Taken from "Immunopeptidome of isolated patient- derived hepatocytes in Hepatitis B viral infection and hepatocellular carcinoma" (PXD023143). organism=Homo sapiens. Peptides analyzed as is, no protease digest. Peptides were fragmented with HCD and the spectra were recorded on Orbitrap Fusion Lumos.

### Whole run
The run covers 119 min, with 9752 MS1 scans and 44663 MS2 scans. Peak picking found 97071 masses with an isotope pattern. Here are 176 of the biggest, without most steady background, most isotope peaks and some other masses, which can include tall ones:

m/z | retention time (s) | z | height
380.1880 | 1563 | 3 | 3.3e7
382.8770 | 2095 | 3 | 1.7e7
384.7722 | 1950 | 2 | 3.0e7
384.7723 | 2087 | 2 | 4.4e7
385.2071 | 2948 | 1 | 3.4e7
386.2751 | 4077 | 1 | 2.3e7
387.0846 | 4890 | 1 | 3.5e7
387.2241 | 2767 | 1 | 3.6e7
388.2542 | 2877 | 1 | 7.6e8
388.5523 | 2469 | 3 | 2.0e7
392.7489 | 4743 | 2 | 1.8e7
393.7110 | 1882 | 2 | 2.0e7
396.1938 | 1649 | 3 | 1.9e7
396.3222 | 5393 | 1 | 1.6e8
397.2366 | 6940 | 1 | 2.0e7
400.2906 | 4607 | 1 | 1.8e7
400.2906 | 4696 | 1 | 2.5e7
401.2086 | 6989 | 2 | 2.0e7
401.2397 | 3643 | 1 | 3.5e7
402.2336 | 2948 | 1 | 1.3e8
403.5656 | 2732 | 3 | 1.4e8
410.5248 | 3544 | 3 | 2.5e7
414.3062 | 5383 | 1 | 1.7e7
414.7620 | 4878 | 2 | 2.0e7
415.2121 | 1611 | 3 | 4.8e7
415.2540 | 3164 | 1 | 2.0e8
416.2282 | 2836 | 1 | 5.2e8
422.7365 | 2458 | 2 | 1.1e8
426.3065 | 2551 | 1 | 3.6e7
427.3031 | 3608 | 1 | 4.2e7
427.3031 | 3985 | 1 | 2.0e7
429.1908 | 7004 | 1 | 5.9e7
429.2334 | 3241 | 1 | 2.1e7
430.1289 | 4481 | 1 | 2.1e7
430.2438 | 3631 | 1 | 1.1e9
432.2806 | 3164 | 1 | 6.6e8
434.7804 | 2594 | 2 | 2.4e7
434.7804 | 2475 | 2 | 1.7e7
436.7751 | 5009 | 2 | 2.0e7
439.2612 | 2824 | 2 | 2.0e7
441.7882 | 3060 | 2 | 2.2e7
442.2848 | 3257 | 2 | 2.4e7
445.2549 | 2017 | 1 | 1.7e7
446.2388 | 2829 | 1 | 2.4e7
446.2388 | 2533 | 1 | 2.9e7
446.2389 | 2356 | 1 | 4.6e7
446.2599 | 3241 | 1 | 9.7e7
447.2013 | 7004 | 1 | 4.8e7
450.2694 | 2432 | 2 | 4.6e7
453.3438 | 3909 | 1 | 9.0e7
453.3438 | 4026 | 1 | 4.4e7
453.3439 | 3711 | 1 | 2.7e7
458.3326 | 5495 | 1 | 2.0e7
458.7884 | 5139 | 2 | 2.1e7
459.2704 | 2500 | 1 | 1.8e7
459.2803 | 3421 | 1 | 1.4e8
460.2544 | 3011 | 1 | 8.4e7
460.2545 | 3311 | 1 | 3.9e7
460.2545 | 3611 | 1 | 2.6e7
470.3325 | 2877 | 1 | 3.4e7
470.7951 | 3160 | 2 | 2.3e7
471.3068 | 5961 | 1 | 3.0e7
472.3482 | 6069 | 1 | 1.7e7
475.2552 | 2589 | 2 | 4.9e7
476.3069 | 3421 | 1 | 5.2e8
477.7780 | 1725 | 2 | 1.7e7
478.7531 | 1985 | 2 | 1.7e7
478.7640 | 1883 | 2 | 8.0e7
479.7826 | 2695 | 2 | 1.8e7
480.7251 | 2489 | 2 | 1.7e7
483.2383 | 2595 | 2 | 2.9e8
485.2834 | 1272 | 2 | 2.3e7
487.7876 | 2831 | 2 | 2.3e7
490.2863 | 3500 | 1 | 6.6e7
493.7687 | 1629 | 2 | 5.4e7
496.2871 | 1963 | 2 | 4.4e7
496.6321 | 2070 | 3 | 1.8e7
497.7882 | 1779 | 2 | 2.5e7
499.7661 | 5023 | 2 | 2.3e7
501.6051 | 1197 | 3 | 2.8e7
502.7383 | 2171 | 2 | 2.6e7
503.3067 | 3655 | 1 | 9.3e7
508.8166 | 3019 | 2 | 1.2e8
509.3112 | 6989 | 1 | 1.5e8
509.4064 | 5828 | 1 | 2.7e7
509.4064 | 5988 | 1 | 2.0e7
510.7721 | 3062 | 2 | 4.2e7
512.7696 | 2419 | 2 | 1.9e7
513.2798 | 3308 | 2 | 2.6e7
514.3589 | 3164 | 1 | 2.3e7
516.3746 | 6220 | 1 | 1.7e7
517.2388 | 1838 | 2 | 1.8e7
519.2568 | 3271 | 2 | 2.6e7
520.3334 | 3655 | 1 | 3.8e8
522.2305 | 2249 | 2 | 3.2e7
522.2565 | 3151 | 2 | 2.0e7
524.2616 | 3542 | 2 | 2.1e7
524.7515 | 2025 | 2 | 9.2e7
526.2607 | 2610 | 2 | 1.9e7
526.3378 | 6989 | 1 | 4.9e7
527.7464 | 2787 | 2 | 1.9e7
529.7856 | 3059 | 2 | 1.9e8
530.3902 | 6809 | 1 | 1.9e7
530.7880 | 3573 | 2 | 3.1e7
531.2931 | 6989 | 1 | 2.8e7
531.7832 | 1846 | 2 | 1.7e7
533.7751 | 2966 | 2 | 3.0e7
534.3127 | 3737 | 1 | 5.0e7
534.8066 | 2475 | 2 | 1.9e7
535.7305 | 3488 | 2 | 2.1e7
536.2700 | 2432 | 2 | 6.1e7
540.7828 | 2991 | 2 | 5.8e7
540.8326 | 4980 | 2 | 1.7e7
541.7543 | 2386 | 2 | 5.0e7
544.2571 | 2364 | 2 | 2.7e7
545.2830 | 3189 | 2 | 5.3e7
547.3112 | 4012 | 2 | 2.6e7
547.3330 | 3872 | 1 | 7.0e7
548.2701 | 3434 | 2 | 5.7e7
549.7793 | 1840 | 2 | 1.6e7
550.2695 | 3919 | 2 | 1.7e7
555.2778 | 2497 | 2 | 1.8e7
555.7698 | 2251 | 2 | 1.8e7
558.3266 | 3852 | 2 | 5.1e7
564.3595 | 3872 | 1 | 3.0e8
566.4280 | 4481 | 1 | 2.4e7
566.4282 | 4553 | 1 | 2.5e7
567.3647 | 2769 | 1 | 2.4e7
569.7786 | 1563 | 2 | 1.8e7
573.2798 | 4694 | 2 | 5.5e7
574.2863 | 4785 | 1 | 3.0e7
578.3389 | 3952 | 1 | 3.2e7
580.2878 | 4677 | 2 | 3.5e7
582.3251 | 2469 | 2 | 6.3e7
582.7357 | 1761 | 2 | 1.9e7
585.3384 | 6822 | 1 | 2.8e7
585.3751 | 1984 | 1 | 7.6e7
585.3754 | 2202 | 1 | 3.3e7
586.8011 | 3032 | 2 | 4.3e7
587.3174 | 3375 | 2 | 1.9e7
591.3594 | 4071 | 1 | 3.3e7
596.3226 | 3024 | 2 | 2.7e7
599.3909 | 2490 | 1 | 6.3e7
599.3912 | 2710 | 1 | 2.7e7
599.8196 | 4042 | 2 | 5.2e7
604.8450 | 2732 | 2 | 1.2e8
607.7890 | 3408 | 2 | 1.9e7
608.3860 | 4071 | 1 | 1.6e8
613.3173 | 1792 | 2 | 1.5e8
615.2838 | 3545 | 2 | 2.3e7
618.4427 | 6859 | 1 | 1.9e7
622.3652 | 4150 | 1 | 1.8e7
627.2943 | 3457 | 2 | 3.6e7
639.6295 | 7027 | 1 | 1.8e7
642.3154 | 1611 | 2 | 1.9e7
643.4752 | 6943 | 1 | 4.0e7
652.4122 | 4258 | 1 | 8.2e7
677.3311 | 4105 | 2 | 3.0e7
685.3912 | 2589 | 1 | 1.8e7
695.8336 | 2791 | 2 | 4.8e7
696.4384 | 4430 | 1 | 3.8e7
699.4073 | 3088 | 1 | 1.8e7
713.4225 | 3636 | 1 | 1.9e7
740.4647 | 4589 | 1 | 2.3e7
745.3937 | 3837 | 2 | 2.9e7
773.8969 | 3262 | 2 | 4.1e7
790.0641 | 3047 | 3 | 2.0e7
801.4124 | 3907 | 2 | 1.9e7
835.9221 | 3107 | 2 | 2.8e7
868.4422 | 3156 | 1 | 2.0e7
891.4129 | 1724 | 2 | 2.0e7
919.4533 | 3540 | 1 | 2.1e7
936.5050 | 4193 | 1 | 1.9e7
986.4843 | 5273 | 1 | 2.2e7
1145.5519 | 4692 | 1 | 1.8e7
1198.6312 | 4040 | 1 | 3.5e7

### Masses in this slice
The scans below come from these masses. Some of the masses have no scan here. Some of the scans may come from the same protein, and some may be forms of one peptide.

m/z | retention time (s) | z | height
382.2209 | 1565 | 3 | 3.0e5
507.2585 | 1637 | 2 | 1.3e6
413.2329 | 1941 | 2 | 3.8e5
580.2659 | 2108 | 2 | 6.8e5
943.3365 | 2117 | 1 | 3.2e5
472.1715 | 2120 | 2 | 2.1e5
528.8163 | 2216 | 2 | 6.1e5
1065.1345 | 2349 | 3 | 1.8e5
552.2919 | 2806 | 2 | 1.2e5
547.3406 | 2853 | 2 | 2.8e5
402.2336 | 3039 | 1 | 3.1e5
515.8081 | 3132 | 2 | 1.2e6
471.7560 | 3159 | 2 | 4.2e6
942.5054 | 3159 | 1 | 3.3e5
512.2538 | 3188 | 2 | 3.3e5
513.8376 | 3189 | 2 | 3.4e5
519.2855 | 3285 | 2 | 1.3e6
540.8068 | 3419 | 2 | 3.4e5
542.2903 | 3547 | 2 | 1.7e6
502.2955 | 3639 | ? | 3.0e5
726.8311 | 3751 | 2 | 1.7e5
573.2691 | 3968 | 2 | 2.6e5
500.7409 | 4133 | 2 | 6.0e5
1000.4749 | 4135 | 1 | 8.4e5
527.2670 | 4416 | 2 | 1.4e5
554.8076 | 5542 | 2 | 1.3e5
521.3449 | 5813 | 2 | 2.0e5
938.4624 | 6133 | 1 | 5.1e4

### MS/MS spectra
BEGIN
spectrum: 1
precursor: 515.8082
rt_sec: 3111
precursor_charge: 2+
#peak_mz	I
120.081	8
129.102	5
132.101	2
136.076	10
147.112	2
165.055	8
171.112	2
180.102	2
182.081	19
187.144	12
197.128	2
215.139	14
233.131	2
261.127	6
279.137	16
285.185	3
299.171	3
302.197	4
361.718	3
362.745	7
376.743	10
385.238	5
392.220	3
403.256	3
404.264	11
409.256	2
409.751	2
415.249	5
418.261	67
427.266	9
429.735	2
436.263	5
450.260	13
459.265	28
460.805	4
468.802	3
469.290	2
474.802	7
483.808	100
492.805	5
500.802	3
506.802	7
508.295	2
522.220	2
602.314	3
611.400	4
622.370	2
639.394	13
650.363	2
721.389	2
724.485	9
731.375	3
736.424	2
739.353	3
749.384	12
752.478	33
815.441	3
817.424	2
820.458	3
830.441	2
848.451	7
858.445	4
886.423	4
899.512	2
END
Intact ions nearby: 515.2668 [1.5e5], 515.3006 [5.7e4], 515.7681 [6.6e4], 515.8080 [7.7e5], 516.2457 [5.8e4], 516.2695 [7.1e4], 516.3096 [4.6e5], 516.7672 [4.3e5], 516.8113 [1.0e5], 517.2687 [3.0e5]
Identified fragments: 132.10: y1 +L | 279.14: y2 +M[+15.9949] | 392.22: y3 +L | 469.29: b4 | 639.39: b6 +GL | 752.48: b7 +L | 376.74: b7++ | 899.51: b8 +M[+15.9949] | 450.26: b8++ | 215.14: y2-CH4SO | 261.13: y2-H2O | 415.25: y7-NH3++ | 508.30: b5-H2O | 622.37: b6-NH3 | 611.40: a6 | 724.49: a7 | 483.81: p-CH4SO++ | 506.80: p-H2O++
Sequence: SPRKGLLM[+15.9949]L, 95%

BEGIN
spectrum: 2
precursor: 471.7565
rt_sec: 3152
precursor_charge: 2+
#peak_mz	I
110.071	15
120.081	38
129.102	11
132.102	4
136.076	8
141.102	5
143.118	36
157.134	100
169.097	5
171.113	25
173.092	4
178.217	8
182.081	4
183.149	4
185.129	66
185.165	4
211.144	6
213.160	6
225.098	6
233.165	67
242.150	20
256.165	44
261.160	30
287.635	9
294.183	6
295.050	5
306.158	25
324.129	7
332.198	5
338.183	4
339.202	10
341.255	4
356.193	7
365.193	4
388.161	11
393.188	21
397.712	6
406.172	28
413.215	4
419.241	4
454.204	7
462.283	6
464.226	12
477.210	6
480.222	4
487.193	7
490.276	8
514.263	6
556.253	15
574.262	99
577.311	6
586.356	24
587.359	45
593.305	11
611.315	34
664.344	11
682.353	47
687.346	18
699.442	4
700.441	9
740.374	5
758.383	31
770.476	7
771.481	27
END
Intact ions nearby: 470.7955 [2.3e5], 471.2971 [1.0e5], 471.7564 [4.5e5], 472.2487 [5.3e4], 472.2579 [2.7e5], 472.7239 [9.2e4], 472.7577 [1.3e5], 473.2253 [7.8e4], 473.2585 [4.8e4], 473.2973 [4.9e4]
Identified fragments: 182.08: y1 +Y | 406.17: y3 +HS | 477.21: y4 +A | 574.26: y5 +P | 287.64: y5++ | 687.35: y6 +L | 758.38: y7 +A | 185.13: b2 +AL | 256.17: b3 +A | 388.16: y3-H2O | 556.25: y5-H2O | 740.37: y7-H2O | 157.13: a2 | 141.10: int(PA-CO) | 169.10: int(PA) | 183.15: int(LP-CO) | 211.14: int(LP) | 225.10: int(HS) | 306.16: int(PAH) | 393.19: int(PAHS) | 419.24: int(LPAH) | 110.07: imm H | 136.08: imm Y
Sequence: ALALPAHSY, 99%
Probable co-eluting peptide: AVALPLQTK (2+), giving 171.11: b2 | 242.15: b3 | 586.36: y5 | 699.44: y6 | 770.48: y7

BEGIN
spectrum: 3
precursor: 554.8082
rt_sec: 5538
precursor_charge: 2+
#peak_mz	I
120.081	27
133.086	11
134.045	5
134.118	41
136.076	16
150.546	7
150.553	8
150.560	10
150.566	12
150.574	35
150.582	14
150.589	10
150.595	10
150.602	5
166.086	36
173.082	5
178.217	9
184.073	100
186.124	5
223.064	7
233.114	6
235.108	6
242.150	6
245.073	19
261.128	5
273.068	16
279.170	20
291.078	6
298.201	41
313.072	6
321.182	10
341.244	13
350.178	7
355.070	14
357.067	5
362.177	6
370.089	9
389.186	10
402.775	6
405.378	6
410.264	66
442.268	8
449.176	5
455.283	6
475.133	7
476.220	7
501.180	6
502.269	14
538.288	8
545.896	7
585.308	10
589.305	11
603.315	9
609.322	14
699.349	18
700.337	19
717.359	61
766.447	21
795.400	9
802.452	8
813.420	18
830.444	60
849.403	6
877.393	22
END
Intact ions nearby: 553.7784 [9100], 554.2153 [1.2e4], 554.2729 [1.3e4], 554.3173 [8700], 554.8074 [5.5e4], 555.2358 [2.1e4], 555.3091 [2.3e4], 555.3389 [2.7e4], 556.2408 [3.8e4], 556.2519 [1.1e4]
Identified fragments: 166.09: y1 +F | 279.17: y2 +L | 242.15: b2 +LQ | 389.19: b3 +M[+15.9949] | 502.27: b4 +L | 603.32: b5 +T | 717.36: b6 +N | 830.44: b7 +I | 585.31: b5-H2O | 699.35: b6-H2O | 700.34: b6-NH3 | 766.45: b7-CH4SO | 813.42: b7-NH3 | 802.45: a7 | 362.18: int(M[+15.9949]LT) | 442.27: int(LTNI) | 476.22: int(M[+15.9949]LTN) | 120.08: imm F
Sequence: LQM[+15.9949]LTNILF, 99%

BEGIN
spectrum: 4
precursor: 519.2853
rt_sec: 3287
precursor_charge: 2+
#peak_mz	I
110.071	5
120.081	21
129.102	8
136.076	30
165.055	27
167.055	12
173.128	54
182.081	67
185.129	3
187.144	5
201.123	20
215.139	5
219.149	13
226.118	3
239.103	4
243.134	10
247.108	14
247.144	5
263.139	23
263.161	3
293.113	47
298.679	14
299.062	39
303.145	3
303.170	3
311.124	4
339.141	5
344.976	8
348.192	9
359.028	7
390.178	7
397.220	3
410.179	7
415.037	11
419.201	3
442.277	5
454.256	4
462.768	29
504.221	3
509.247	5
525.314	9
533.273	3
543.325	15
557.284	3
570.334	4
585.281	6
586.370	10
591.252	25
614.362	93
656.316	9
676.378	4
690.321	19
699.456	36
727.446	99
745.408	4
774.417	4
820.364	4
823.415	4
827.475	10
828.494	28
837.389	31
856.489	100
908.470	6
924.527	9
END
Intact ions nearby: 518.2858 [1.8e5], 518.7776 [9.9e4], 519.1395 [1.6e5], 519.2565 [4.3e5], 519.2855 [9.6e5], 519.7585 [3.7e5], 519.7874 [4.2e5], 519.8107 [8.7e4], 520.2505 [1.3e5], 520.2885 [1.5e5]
Identified fragments: 182.08: y1 +Y | 311.12: y2 +E | 442.28: b4 | 543.33: b5 +T | 614.36: b6 +A | 727.45: b7 +L | 856.49: b8 +E | 293.11: y2-H2O | 525.31: b5-H2O | 263.16: b5-H2O++ | 298.68: b6-H2O++ | 586.37: a6 | 699.46: a7 | 828.49: a8 | 185.13: int(IA) | 187.14: int(TI-CO) | 215.14: int(TI) | 243.13: int(LE) | 136.08: imm Y
Sequence: RTIATALEY, 99%
Probable co-eluting peptide: SLFVSNHAY (2+), giving 201.12: b2 | 348.19: b3 | 390.18: y3 | 504.22: y4 | 591.25: y5 | 690.32: y6 | 837.39: y7

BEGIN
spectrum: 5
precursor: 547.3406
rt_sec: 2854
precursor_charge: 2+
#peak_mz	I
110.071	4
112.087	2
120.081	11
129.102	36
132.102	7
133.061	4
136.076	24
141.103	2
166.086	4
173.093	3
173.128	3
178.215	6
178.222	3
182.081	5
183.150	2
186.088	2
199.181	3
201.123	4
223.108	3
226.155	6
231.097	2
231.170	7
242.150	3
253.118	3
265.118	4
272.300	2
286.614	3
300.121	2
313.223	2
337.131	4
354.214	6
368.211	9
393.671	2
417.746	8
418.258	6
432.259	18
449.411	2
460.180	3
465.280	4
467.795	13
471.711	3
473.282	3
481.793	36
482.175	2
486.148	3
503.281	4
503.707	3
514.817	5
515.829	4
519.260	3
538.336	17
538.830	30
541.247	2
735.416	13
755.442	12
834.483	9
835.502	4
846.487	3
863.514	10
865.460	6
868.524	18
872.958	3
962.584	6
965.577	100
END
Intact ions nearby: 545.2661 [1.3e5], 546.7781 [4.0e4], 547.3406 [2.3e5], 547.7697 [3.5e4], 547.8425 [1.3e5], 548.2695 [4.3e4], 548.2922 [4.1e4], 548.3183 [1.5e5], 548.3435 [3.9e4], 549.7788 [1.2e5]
Identified fragments: 132.10: y1 +L | 231.17: y2 +V | 755.44: y7 | 868.52: y8 +I | 965.58: y9 +P | 226.16: b2 +KP | 863.51: b8 | 432.26: b8++ | 962.58: b9 +V | 481.79: b9++ | 846.49: b8-NH3 | 473.28: b9-NH3++ | 538.34: p-H2O++ | 538.83: p-NH3++ | 112.09: imm R-NH3
Sequence: KPIDRGPVVL, 99%

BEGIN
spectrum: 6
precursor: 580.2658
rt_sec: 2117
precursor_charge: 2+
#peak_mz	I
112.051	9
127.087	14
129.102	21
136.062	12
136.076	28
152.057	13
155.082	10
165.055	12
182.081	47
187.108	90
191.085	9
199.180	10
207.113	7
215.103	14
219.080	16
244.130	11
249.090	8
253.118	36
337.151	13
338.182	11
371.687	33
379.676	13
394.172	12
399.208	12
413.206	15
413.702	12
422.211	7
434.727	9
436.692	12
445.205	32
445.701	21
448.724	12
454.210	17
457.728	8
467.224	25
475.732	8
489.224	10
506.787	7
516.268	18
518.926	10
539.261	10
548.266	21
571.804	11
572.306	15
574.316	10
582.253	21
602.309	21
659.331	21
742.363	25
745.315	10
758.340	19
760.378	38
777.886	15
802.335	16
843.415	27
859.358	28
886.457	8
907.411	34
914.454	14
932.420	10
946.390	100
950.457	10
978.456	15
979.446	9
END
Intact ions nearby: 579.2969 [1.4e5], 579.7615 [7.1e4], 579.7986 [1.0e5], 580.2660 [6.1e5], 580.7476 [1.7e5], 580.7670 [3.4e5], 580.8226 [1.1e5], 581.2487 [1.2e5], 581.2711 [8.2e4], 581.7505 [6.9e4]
Identified fragments: 182.08: y1 +Y | 253.12: y2 +A | 659.33: b6 | 760.38: b7 +T | 907.41: b8 +M[+15.9949] | 454.21: b8++ | 978.46: b9 +A | 742.36: b7-H2O | 371.69: b7-H2O++ | 843.42: b8-CH4SO | 445.70: b8-NH3++ | 914.45: b9-CH4SO | 950.46: a9 | 548.27: p-CH4SO++ | 136.08: imm Y
Sequence: RQGCTITM[+15.9949]AY, 99%

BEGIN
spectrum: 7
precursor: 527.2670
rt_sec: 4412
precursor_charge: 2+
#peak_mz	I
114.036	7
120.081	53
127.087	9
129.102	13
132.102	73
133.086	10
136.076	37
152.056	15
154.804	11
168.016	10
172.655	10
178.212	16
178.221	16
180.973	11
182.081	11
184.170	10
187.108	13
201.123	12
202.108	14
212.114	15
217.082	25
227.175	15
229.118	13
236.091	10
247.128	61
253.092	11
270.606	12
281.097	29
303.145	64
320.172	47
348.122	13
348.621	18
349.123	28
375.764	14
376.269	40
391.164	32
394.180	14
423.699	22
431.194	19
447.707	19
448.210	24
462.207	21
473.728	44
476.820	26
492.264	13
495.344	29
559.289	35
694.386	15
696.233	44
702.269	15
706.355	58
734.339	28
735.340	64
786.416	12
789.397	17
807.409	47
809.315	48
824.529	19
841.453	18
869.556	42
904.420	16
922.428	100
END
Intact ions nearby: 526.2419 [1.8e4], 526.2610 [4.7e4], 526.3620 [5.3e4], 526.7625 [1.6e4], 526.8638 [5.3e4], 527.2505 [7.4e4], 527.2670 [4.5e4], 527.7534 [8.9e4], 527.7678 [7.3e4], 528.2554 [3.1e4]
Identified fragments: 132.10: y1 +L | 247.13: y2 +D | 559.29: b5 | 706.36: b6 +F | 807.41: b7 +T | 922.43: b8 +D | 229.12: y2-H2O | 789.40: b7-H2O | 904.42: b8-H2O | 431.19: int(PFDA) | 120.08: imm F
Sequence: KPFDAFTDL, 98%

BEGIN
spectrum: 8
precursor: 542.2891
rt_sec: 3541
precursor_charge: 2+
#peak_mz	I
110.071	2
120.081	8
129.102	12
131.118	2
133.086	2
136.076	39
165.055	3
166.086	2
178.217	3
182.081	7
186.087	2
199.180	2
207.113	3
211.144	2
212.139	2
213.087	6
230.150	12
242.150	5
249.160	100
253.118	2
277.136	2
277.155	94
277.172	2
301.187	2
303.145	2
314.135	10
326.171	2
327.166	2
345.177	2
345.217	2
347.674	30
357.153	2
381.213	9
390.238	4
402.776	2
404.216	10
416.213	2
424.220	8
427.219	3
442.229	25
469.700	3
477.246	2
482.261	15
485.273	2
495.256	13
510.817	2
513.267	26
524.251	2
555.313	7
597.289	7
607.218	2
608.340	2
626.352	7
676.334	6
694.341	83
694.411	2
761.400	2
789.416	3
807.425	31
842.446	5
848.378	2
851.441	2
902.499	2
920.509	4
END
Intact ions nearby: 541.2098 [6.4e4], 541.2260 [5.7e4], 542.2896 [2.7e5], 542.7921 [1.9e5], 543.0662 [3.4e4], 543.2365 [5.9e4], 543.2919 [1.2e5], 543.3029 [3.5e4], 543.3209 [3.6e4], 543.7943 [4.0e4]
Identified fragments: 182.08: y1 +Y | 253.12: y2 +A | 381.21: y3 +K | 482.26: y4 +T | 597.29: y5 +D | 694.34: y6 +P | 347.67: y6++ | 807.43: y7 +L | 404.22: y7++ | 920.51: y8 +L | 277.16: b2 +YL | 390.24: b3 +L | 902.50: b8 | 676.33: y6-H2O | 789.42: y7-H2O | 249.16: a2 | 211.14: int(LP) | 212.14: int(TK-H2O) | 213.09: int(PD) | 230.15: int(TK) | 301.19: int(TKA) | 314.14: int(PDT) | 326.17: int(LPD) | 327.17: int(DTK-H2O) | 345.18: int(DTK) | 416.21: int(DTKA) | 427.22: int(LPDT) | 442.23: int(PDTK) | 513.27: int(PDTKA) | 136.08: imm Y
Sequence: YLLPDTKAY, 99%

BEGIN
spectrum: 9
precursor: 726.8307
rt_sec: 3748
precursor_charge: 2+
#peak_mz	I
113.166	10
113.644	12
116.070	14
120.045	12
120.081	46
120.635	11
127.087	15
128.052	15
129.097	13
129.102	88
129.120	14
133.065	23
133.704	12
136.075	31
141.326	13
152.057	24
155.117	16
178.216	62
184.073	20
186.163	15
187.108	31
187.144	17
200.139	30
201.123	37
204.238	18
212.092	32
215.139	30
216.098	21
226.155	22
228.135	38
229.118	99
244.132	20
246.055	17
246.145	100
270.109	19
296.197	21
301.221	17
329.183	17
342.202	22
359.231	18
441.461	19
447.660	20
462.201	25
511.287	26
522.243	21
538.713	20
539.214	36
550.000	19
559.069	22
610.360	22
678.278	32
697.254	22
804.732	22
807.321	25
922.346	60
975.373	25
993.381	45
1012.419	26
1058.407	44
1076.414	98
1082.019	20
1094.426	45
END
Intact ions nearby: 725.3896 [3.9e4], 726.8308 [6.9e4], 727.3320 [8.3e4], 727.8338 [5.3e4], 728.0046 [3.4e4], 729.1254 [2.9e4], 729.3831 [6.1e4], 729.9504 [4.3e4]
Identified fragments: 246.15: y2 +NL | 359.23: y3 +L | 201.12: b2 +LS | 462.20: b5 +GGM[+15.9949] | 678.28: b7 +SE | 807.32: b8 +E | 922.35: b9 +D | 993.38: b10 +A | 1094.43: b11 +T | 228.14: y2-H2O | 229.12: y2-NH3 | 342.20: y3-NH3 | 975.37: b10-H2O | 1076.41: b11-H2O | 329.18: int(TLN)
Sequence: LSGGM[+15.9949]SEEDATLNL, 99%

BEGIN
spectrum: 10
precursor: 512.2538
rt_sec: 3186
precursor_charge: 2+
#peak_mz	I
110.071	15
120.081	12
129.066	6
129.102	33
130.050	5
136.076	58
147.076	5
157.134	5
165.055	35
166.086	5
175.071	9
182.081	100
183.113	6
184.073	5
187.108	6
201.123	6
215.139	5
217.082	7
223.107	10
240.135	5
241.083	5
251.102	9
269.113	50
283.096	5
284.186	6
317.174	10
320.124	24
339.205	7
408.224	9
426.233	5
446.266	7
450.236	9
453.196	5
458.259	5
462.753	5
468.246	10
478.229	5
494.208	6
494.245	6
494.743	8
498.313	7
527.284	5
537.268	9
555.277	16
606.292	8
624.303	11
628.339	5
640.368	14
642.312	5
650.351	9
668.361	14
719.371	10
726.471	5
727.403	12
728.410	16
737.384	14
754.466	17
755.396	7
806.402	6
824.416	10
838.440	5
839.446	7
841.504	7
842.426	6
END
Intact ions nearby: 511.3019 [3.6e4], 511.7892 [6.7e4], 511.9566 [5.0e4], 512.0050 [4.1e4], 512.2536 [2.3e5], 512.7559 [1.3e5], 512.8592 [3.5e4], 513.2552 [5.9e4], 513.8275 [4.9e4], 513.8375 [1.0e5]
Identified fragments: 182.08: y1 +Y | 269.11: y2 +S | 339.21: b3 +[-17.0265]-QVK | 468.25: b4 +E | 555.28: b5 +S | 668.36: b6 +L | 755.40: b7 +S | 842.43: b8 +S | 251.10: y2-H2O | 450.24: b4-H2O | 537.27: b5-H2O | 650.35: b6-H2O | 737.38: b7-H2O | 824.42: b8-H2O | 183.11: a2 | 527.28: a5 | 640.37: a6 | 727.40: a7 | 147.08: int(SS-CO) | 175.07: int(SS) | 201.12: int(SL) | 217.08: int(ES) | 458.26: int(KESL) | 136.08: imm Y
Sequence: [-17.0265]-QVKESLSSY, 98%

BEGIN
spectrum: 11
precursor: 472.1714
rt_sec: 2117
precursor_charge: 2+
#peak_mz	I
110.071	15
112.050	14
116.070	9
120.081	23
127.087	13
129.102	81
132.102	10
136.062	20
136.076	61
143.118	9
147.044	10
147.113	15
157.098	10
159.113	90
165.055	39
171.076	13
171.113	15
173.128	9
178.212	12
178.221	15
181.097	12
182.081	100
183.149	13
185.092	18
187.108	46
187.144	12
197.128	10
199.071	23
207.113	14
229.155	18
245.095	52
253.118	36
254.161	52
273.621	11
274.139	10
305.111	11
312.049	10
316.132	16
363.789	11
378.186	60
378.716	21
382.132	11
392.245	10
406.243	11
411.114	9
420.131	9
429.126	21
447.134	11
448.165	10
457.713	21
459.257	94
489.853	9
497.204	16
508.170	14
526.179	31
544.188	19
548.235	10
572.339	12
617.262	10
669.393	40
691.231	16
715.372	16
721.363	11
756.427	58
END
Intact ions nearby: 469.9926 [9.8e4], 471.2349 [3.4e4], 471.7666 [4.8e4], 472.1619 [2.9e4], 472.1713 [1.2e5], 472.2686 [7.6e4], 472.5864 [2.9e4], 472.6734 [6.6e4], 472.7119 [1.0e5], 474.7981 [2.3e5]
Identified fragments: 182.08: y1 +Y | 253.12: y2 +A | 497.20: y4 +PM[+15.9949] | 447.13: b4 | 544.19: b5 +P | 691.23: b6 +M[+15.9949] | 548.24: y5-CH4SO | 199.07: b2-H2O | 429.13: b4-H2O | 526.18: b5-H2O | 316.13: int(PM[+15.9949]A) | 136.08: imm Y
Sequence: ESDDPM[+15.9949]AY, 98%

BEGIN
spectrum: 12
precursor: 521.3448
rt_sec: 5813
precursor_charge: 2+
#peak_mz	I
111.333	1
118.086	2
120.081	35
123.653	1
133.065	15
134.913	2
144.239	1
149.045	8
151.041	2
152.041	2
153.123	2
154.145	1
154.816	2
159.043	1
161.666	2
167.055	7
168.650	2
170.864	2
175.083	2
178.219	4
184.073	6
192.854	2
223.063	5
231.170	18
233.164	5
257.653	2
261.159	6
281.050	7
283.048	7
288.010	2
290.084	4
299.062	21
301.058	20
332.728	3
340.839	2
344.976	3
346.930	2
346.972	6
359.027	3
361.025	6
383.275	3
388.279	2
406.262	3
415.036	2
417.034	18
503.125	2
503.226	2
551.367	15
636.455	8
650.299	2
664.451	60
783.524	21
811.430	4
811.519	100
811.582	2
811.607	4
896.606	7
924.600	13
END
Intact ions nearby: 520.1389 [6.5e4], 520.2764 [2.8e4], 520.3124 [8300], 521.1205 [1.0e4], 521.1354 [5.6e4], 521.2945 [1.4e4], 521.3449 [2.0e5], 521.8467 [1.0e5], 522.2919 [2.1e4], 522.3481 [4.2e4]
Identified fragments: 118.09: y1 +V | 231.17: y2 +L | 383.28: b3 +RLL | 551.37: b5 +PA | 664.45: b6 +L | 332.73: b6++ | 811.52: b7 +F | 406.26: b7++ | 924.60: b8 +L | 636.46: a6 | 783.52: a7 | 896.61: a8 | 233.16: int(LF-CO) | 261.16: int(LF) | 120.08: imm F
Sequence: RLLPALFLV, 98%

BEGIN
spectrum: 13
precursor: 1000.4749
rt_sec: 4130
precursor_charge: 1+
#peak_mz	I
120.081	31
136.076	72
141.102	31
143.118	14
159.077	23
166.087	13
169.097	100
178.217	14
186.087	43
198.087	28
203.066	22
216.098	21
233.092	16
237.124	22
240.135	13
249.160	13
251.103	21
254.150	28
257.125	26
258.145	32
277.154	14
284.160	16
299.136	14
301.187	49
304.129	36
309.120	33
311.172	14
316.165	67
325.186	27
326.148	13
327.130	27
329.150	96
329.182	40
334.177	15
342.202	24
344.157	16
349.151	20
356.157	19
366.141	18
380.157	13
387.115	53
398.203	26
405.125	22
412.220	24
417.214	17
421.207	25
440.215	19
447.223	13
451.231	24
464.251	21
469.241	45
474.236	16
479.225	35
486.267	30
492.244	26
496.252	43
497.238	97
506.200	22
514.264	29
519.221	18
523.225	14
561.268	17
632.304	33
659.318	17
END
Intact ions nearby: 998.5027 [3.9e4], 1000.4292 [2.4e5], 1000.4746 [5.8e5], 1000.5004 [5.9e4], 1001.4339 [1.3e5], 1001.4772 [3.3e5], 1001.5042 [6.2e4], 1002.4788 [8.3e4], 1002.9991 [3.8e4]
Identified fragments: 166.09: y1 +F | 237.12: y2 +A | 186.09: b2 +GQ | 257.13: b3 +A | 344.16: b4 +S | 514.26: b6 +GL | 496.25: b6-H2O | 497.24: b6-NH3 | 659.32: b7-H2O | 486.27: a6 | 198.09: int(ASG-H2O) | 216.10: int(ASG) | 240.14: int(SGL-H2O) | 258.15: int(SGL) | 329.18: int(ASGL) | 334.18: int(GLY) | 421.21: int(SGLY) | 120.08: imm F | 136.08: imm Y
Sequence: GQASGLYSAF, 99%

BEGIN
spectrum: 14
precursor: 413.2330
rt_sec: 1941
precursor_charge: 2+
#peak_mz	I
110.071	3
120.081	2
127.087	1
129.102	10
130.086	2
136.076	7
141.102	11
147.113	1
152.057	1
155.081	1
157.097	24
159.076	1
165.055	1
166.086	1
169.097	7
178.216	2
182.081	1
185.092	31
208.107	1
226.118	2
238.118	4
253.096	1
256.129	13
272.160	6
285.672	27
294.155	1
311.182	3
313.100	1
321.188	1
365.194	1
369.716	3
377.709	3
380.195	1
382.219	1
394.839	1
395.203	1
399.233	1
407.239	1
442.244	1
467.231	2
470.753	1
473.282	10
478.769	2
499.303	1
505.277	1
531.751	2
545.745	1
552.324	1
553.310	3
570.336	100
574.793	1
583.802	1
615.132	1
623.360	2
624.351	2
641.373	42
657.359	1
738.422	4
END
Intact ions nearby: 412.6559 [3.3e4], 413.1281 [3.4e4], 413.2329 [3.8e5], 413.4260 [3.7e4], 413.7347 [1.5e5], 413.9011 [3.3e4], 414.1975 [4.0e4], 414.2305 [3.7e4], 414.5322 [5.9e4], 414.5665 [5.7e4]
Identified fragments: 473.28: y5 | 570.34: y6 +P | 285.67: y6++ | 641.37: y7 +A | 321.19: y7++ | 738.42: y8 +P | 369.72: y8++ | 185.09: b2 +SP | 256.13: b3 +A | 399.23: y4-NH3 | 553.31: y6-NH3 | 624.35: y7-NH3 | 238.12: b3-H2O | 157.10: a2 | 127.09: int(PG-CO) | 141.10: int(PA-CO) | 155.08: int(PG) | 169.10: int(PA) | 226.12: int(APG) | 311.18: int(PGR) | 382.22: int(APGR)
Sequence: SPAPGRLGA, 75%; SPAPQGRL, 20%
The evidence is split between these peptides.

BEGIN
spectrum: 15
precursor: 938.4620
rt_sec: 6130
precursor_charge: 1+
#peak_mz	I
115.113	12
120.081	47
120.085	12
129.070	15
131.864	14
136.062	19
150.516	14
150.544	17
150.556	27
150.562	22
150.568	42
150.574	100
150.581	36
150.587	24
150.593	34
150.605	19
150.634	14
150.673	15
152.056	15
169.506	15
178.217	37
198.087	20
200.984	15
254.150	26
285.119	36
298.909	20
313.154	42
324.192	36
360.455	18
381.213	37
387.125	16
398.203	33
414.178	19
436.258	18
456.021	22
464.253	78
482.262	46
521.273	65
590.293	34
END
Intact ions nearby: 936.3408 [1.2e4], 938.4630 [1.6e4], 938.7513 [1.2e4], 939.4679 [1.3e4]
Identified fragments: 313.15: y2 +FF | 324.19: b3 +[-17.0265]-QVI | 381.21: b4 +G | 482.26: b5 +T | 464.25: b5-H2O | 521.27: b6-H2O | 120.08: imm F
Sequence: [-17.0265]-QVIGTGSFF, 90%

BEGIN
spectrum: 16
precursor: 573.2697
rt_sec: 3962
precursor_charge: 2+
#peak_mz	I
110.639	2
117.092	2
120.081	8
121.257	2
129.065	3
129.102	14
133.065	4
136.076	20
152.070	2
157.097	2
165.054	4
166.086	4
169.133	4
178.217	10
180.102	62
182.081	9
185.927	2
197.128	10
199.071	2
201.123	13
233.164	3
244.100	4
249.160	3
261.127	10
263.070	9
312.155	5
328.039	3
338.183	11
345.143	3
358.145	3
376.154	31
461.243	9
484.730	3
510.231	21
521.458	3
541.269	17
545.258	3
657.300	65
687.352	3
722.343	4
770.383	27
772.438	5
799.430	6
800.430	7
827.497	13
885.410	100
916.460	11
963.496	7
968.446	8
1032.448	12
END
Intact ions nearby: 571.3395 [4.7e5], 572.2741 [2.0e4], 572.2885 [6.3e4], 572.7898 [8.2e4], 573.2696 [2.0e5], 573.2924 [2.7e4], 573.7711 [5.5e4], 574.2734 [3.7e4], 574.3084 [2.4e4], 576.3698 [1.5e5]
Identified fragments: 182.08: y1 +Y | 338.18: y2 +R | 510.23: y4 +GD | 657.30: y5 +F | 770.38: y6 +I | 885.41: y7 +D | 1032.45: y8 +M[+15.9949] | 261.13: b2 +LM[+15.9949] | 376.15: b3 +D | 968.45: y8-CH4SO | 197.13: b2-CH4SO | 312.16: b3-CH4SO | 358.15: b3-H2O | 541.27: p-CH4SO++ | 263.07: int(M[+15.9949]D) | 120.08: imm F | 136.08: imm Y
Sequence: LM[+15.9949]DIFGDRY, 99%

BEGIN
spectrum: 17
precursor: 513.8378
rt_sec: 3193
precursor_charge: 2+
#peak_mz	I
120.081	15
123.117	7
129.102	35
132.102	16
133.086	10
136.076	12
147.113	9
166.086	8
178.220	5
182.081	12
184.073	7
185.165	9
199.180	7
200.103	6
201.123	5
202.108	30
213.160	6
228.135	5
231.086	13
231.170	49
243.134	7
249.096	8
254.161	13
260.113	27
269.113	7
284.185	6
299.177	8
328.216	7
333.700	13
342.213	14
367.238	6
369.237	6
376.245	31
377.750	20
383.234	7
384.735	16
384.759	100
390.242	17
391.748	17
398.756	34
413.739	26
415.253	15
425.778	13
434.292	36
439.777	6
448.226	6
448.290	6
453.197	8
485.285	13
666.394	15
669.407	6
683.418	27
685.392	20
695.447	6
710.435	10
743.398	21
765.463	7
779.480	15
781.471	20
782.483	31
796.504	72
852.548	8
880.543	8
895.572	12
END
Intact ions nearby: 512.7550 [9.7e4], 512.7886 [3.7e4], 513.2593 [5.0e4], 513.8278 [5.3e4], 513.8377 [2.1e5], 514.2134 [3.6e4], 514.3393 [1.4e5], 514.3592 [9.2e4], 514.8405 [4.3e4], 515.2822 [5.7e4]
Identified fragments: 132.10: y1 +L | 231.17: y2 +V | 683.42: b6 | 342.21: b6++ | 796.50: b7 +I | 398.76: b7++ | 895.57: b8 +V | 448.29: b8++ | 213.16: y2-H2O | 666.39: b6-NH3 | 333.70: b6-NH3++ | 779.48: b7-NH3 | 390.24: b7-NH3++ | 439.78: b8-NH3++
Sequence: KQKANLIVL, 55%

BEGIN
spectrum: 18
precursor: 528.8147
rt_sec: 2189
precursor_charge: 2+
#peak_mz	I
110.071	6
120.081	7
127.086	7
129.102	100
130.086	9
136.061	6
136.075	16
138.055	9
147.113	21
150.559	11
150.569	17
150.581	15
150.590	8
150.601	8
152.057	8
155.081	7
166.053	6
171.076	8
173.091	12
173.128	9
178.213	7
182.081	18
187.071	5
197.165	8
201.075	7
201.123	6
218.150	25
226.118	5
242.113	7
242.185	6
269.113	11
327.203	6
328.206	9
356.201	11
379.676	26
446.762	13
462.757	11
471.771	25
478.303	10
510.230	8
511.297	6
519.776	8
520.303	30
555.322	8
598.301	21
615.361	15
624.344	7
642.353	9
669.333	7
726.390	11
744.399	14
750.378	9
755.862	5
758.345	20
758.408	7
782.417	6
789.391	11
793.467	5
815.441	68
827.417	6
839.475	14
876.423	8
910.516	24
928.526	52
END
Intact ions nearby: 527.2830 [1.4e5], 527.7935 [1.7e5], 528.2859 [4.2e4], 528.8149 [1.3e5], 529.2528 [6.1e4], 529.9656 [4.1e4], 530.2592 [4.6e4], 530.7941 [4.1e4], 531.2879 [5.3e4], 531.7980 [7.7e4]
Identified fragments: 147.11: y1 +K | 218.15: y2 +A | 478.30: y4 +FL | 615.36: y5 +H | 744.40: y6 +E | 815.44: y7 +A | 928.53: y8 +L | 242.19: b2 +KL | 726.39: b6 | 839.48: b7 +L | 910.52: b8 +A | 129.10: y1-H2O | 130.09: y1-NH3 | 201.12: y2-NH3 | 520.30: p-NH3++ | 110.07: imm H | 120.08: imm F
Sequence: KLAEHFLAK, 99%

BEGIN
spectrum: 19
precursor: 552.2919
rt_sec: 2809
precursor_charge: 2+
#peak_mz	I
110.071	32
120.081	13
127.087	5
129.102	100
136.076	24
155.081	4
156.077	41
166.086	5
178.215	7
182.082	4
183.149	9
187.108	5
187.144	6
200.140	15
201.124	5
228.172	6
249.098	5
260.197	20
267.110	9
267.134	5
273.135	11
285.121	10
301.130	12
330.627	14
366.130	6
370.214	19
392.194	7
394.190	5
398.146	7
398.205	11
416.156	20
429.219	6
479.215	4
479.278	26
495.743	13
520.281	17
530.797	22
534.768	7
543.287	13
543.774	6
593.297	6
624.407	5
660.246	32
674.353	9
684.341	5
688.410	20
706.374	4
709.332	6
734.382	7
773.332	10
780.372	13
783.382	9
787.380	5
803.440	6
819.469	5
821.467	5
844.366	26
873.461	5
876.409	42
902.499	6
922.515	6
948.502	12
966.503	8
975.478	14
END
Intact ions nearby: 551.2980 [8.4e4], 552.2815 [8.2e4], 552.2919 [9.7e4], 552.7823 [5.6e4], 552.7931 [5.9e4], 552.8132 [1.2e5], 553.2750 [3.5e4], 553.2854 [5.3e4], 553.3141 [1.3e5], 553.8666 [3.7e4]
Identified fragments: none
Sequence: no confident match
Seems to contain ions of: HYDPM[+15.9949]IAKL (2+), giving 260.20: y2 | 301.13: b2 | 416.16: b3 | 660.25: b5 | 688.41: y6 | 773.33: b6 | 844.37: b7 | 966.50: y8

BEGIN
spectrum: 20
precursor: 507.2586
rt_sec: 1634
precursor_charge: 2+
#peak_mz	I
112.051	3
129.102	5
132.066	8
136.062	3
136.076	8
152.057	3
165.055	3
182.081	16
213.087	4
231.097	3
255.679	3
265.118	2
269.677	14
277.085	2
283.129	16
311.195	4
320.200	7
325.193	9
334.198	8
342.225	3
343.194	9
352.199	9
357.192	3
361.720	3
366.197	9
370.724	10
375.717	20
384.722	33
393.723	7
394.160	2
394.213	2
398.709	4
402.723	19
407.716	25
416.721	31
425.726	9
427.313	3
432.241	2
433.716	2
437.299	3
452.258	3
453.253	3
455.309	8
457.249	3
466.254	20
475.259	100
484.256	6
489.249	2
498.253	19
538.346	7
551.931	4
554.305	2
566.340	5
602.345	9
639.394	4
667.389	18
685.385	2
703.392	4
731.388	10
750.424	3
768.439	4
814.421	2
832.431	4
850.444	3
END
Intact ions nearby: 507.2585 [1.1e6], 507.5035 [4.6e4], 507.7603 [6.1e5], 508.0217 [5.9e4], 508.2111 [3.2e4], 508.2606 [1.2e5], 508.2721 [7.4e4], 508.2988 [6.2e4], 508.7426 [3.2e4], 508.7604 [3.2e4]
Identified fragments: 182.08: y1 +Y | 283.13: y2 +T | 342.23: b3 +RGK | 455.31: b4 +L | 602.35: b5 +M[+15.9949] | 731.39: b6 +E | 366.20: b6++ | 832.43: b7 +T | 416.72: b7++ | 265.12: y2-H2O | 394.16: y3-H2O | 437.30: b4-H2O | 538.35: b5-CH4SO | 667.39: b6-CH4SO | 357.19: b6-H2O++ | 768.44: b7-CH4SO | 814.42: b7-H2O | 407.72: b7-H2O++ | 427.31: a4 | 703.39: a6 | 475.26: p-CH4SO++ | 498.25: p-H2O++ | 136.08: imm Y
Sequence: RGKLM[+15.9949]ETY, 99%

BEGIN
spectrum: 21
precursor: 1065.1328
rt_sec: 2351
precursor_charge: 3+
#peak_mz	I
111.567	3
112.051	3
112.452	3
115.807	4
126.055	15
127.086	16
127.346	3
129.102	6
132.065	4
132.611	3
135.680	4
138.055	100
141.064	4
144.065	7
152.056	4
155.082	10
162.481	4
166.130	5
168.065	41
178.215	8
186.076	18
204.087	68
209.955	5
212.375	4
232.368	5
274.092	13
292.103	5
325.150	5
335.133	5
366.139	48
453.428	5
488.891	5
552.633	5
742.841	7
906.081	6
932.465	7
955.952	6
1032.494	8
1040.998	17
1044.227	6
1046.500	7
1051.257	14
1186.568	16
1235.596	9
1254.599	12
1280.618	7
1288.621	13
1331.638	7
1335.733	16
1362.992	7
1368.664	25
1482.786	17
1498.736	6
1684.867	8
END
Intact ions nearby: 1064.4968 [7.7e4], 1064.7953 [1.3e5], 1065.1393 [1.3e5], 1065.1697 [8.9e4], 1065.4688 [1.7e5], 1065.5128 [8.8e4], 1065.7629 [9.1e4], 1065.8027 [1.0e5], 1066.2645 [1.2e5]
Identified fragments: none
Sequence: no reliable match

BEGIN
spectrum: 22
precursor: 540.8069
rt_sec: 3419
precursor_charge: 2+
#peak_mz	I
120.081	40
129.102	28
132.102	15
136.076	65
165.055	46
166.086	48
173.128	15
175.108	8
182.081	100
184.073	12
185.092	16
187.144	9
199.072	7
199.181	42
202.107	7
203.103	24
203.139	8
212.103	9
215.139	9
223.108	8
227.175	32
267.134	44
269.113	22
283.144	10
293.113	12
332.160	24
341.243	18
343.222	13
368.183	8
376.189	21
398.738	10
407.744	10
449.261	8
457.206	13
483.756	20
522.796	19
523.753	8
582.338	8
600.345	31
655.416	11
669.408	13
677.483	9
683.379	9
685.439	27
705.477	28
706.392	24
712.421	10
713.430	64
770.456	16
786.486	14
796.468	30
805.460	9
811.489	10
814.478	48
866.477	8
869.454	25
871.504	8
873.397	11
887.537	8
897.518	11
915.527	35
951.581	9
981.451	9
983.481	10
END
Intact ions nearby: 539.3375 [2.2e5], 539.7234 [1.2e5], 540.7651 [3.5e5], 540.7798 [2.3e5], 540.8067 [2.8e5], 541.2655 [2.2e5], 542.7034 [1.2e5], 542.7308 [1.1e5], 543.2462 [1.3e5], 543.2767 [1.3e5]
Identified fragments: 166.09: y1 +F | 267.13: y2 +T | 368.18: y3 +T | 866.48: y7 | 215.14: b2 +TL | 600.35: b5 +RQT | 713.43: b6 +I | 814.48: b7 +T | 407.74: b7++ | 915.53: b8 +T | 582.34: b5-H2O | 796.47: b7-H2O | 398.74: b7-H2O++ | 897.52: b8-H2O | 449.26: b8-H2O++ | 187.14: a2 | 685.44: a6 | 786.49: a7 | 887.54: a8 | 120.08: imm F
Sequence: TLRQTITTF, 99%

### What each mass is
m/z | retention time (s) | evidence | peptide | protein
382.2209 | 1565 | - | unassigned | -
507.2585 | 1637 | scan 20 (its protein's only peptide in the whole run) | RGKLM[+15.9949]ETY | TIMD4 (rests on one peptide)
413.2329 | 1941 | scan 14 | SPAPGRLGA (uncertain) | DIDO1, if the peptide is right
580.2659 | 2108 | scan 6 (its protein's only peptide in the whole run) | RQGCTITM[+15.9949]AY | IFI44L (rests on one peptide)
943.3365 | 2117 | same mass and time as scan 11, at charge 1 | ESDDPM[+15.9949]AY | HSP90B1
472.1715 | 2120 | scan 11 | ESDDPM[+15.9949]AY | HSP90B1
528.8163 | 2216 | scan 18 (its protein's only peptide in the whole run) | KLAEHFLAK | SRGAP2C (rests on one peptide)
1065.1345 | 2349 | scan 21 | unassigned | -
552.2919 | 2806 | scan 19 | unassigned | -
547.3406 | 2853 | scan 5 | KPIDRGPVVL | ATP6V1B2
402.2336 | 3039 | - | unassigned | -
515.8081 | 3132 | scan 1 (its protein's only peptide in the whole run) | SPRKGLLM[+15.9949]L | ACVRL1 (rests on one peptide)
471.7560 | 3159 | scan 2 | ALALPAHSY | VTN
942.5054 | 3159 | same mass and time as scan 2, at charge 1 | ALALPAHSY | VTN
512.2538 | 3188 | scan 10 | [-17.0265]-QVKESLSSY | APOC2
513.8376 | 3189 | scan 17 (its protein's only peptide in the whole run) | KQKANLIVL (uncertain) | ARMC8, if the peptide is right (rests on one peptide)
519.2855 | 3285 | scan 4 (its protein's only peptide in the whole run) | RTIATALEY | BLOC1S1 (rests on one peptide)
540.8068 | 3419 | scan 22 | TLRQTITTF | NCOA4
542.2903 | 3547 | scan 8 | YLLPDTKAY | HSP90B1
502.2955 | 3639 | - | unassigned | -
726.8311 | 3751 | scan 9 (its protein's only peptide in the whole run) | LSGGM[+15.9949]SEEDATLNL | ALDOB (rests on one peptide)
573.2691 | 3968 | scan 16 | LM[+15.9949]DIFGDRY | GIMAP4
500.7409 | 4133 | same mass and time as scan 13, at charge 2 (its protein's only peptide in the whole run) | GQASGLYSAF | SOX10 (rests on one peptide)
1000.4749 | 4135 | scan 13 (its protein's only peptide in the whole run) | GQASGLYSAF | SOX10 (rests on one peptide)
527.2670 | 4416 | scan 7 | KPFDAFTDL | VTN
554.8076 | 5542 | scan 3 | LQM[+15.9949]LTNILF | FEZ1
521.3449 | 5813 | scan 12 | RLLPALFLV | APOC2
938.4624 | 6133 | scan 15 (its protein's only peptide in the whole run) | [-17.0265]-QVIGTGSFF | FHL1 (rests on one peptide)

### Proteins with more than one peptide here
- Scans 2 and 7: 2 peptides of Vitronectin (VTN, P04004). These scans cover residues 159-167 and 257-265 of its 478 residues.
- Scans 8 and 11: 2 peptides of Endoplasmin (HSP90B1, P14625). These scans cover residues 365-372 and 727-735 of its 803 residues.
- Scans 10 and 12: 2 peptides of Apolipoprotein C-II (APOC2, P02655). These scans cover residues 4-12 and 39-47 of its 101 residues.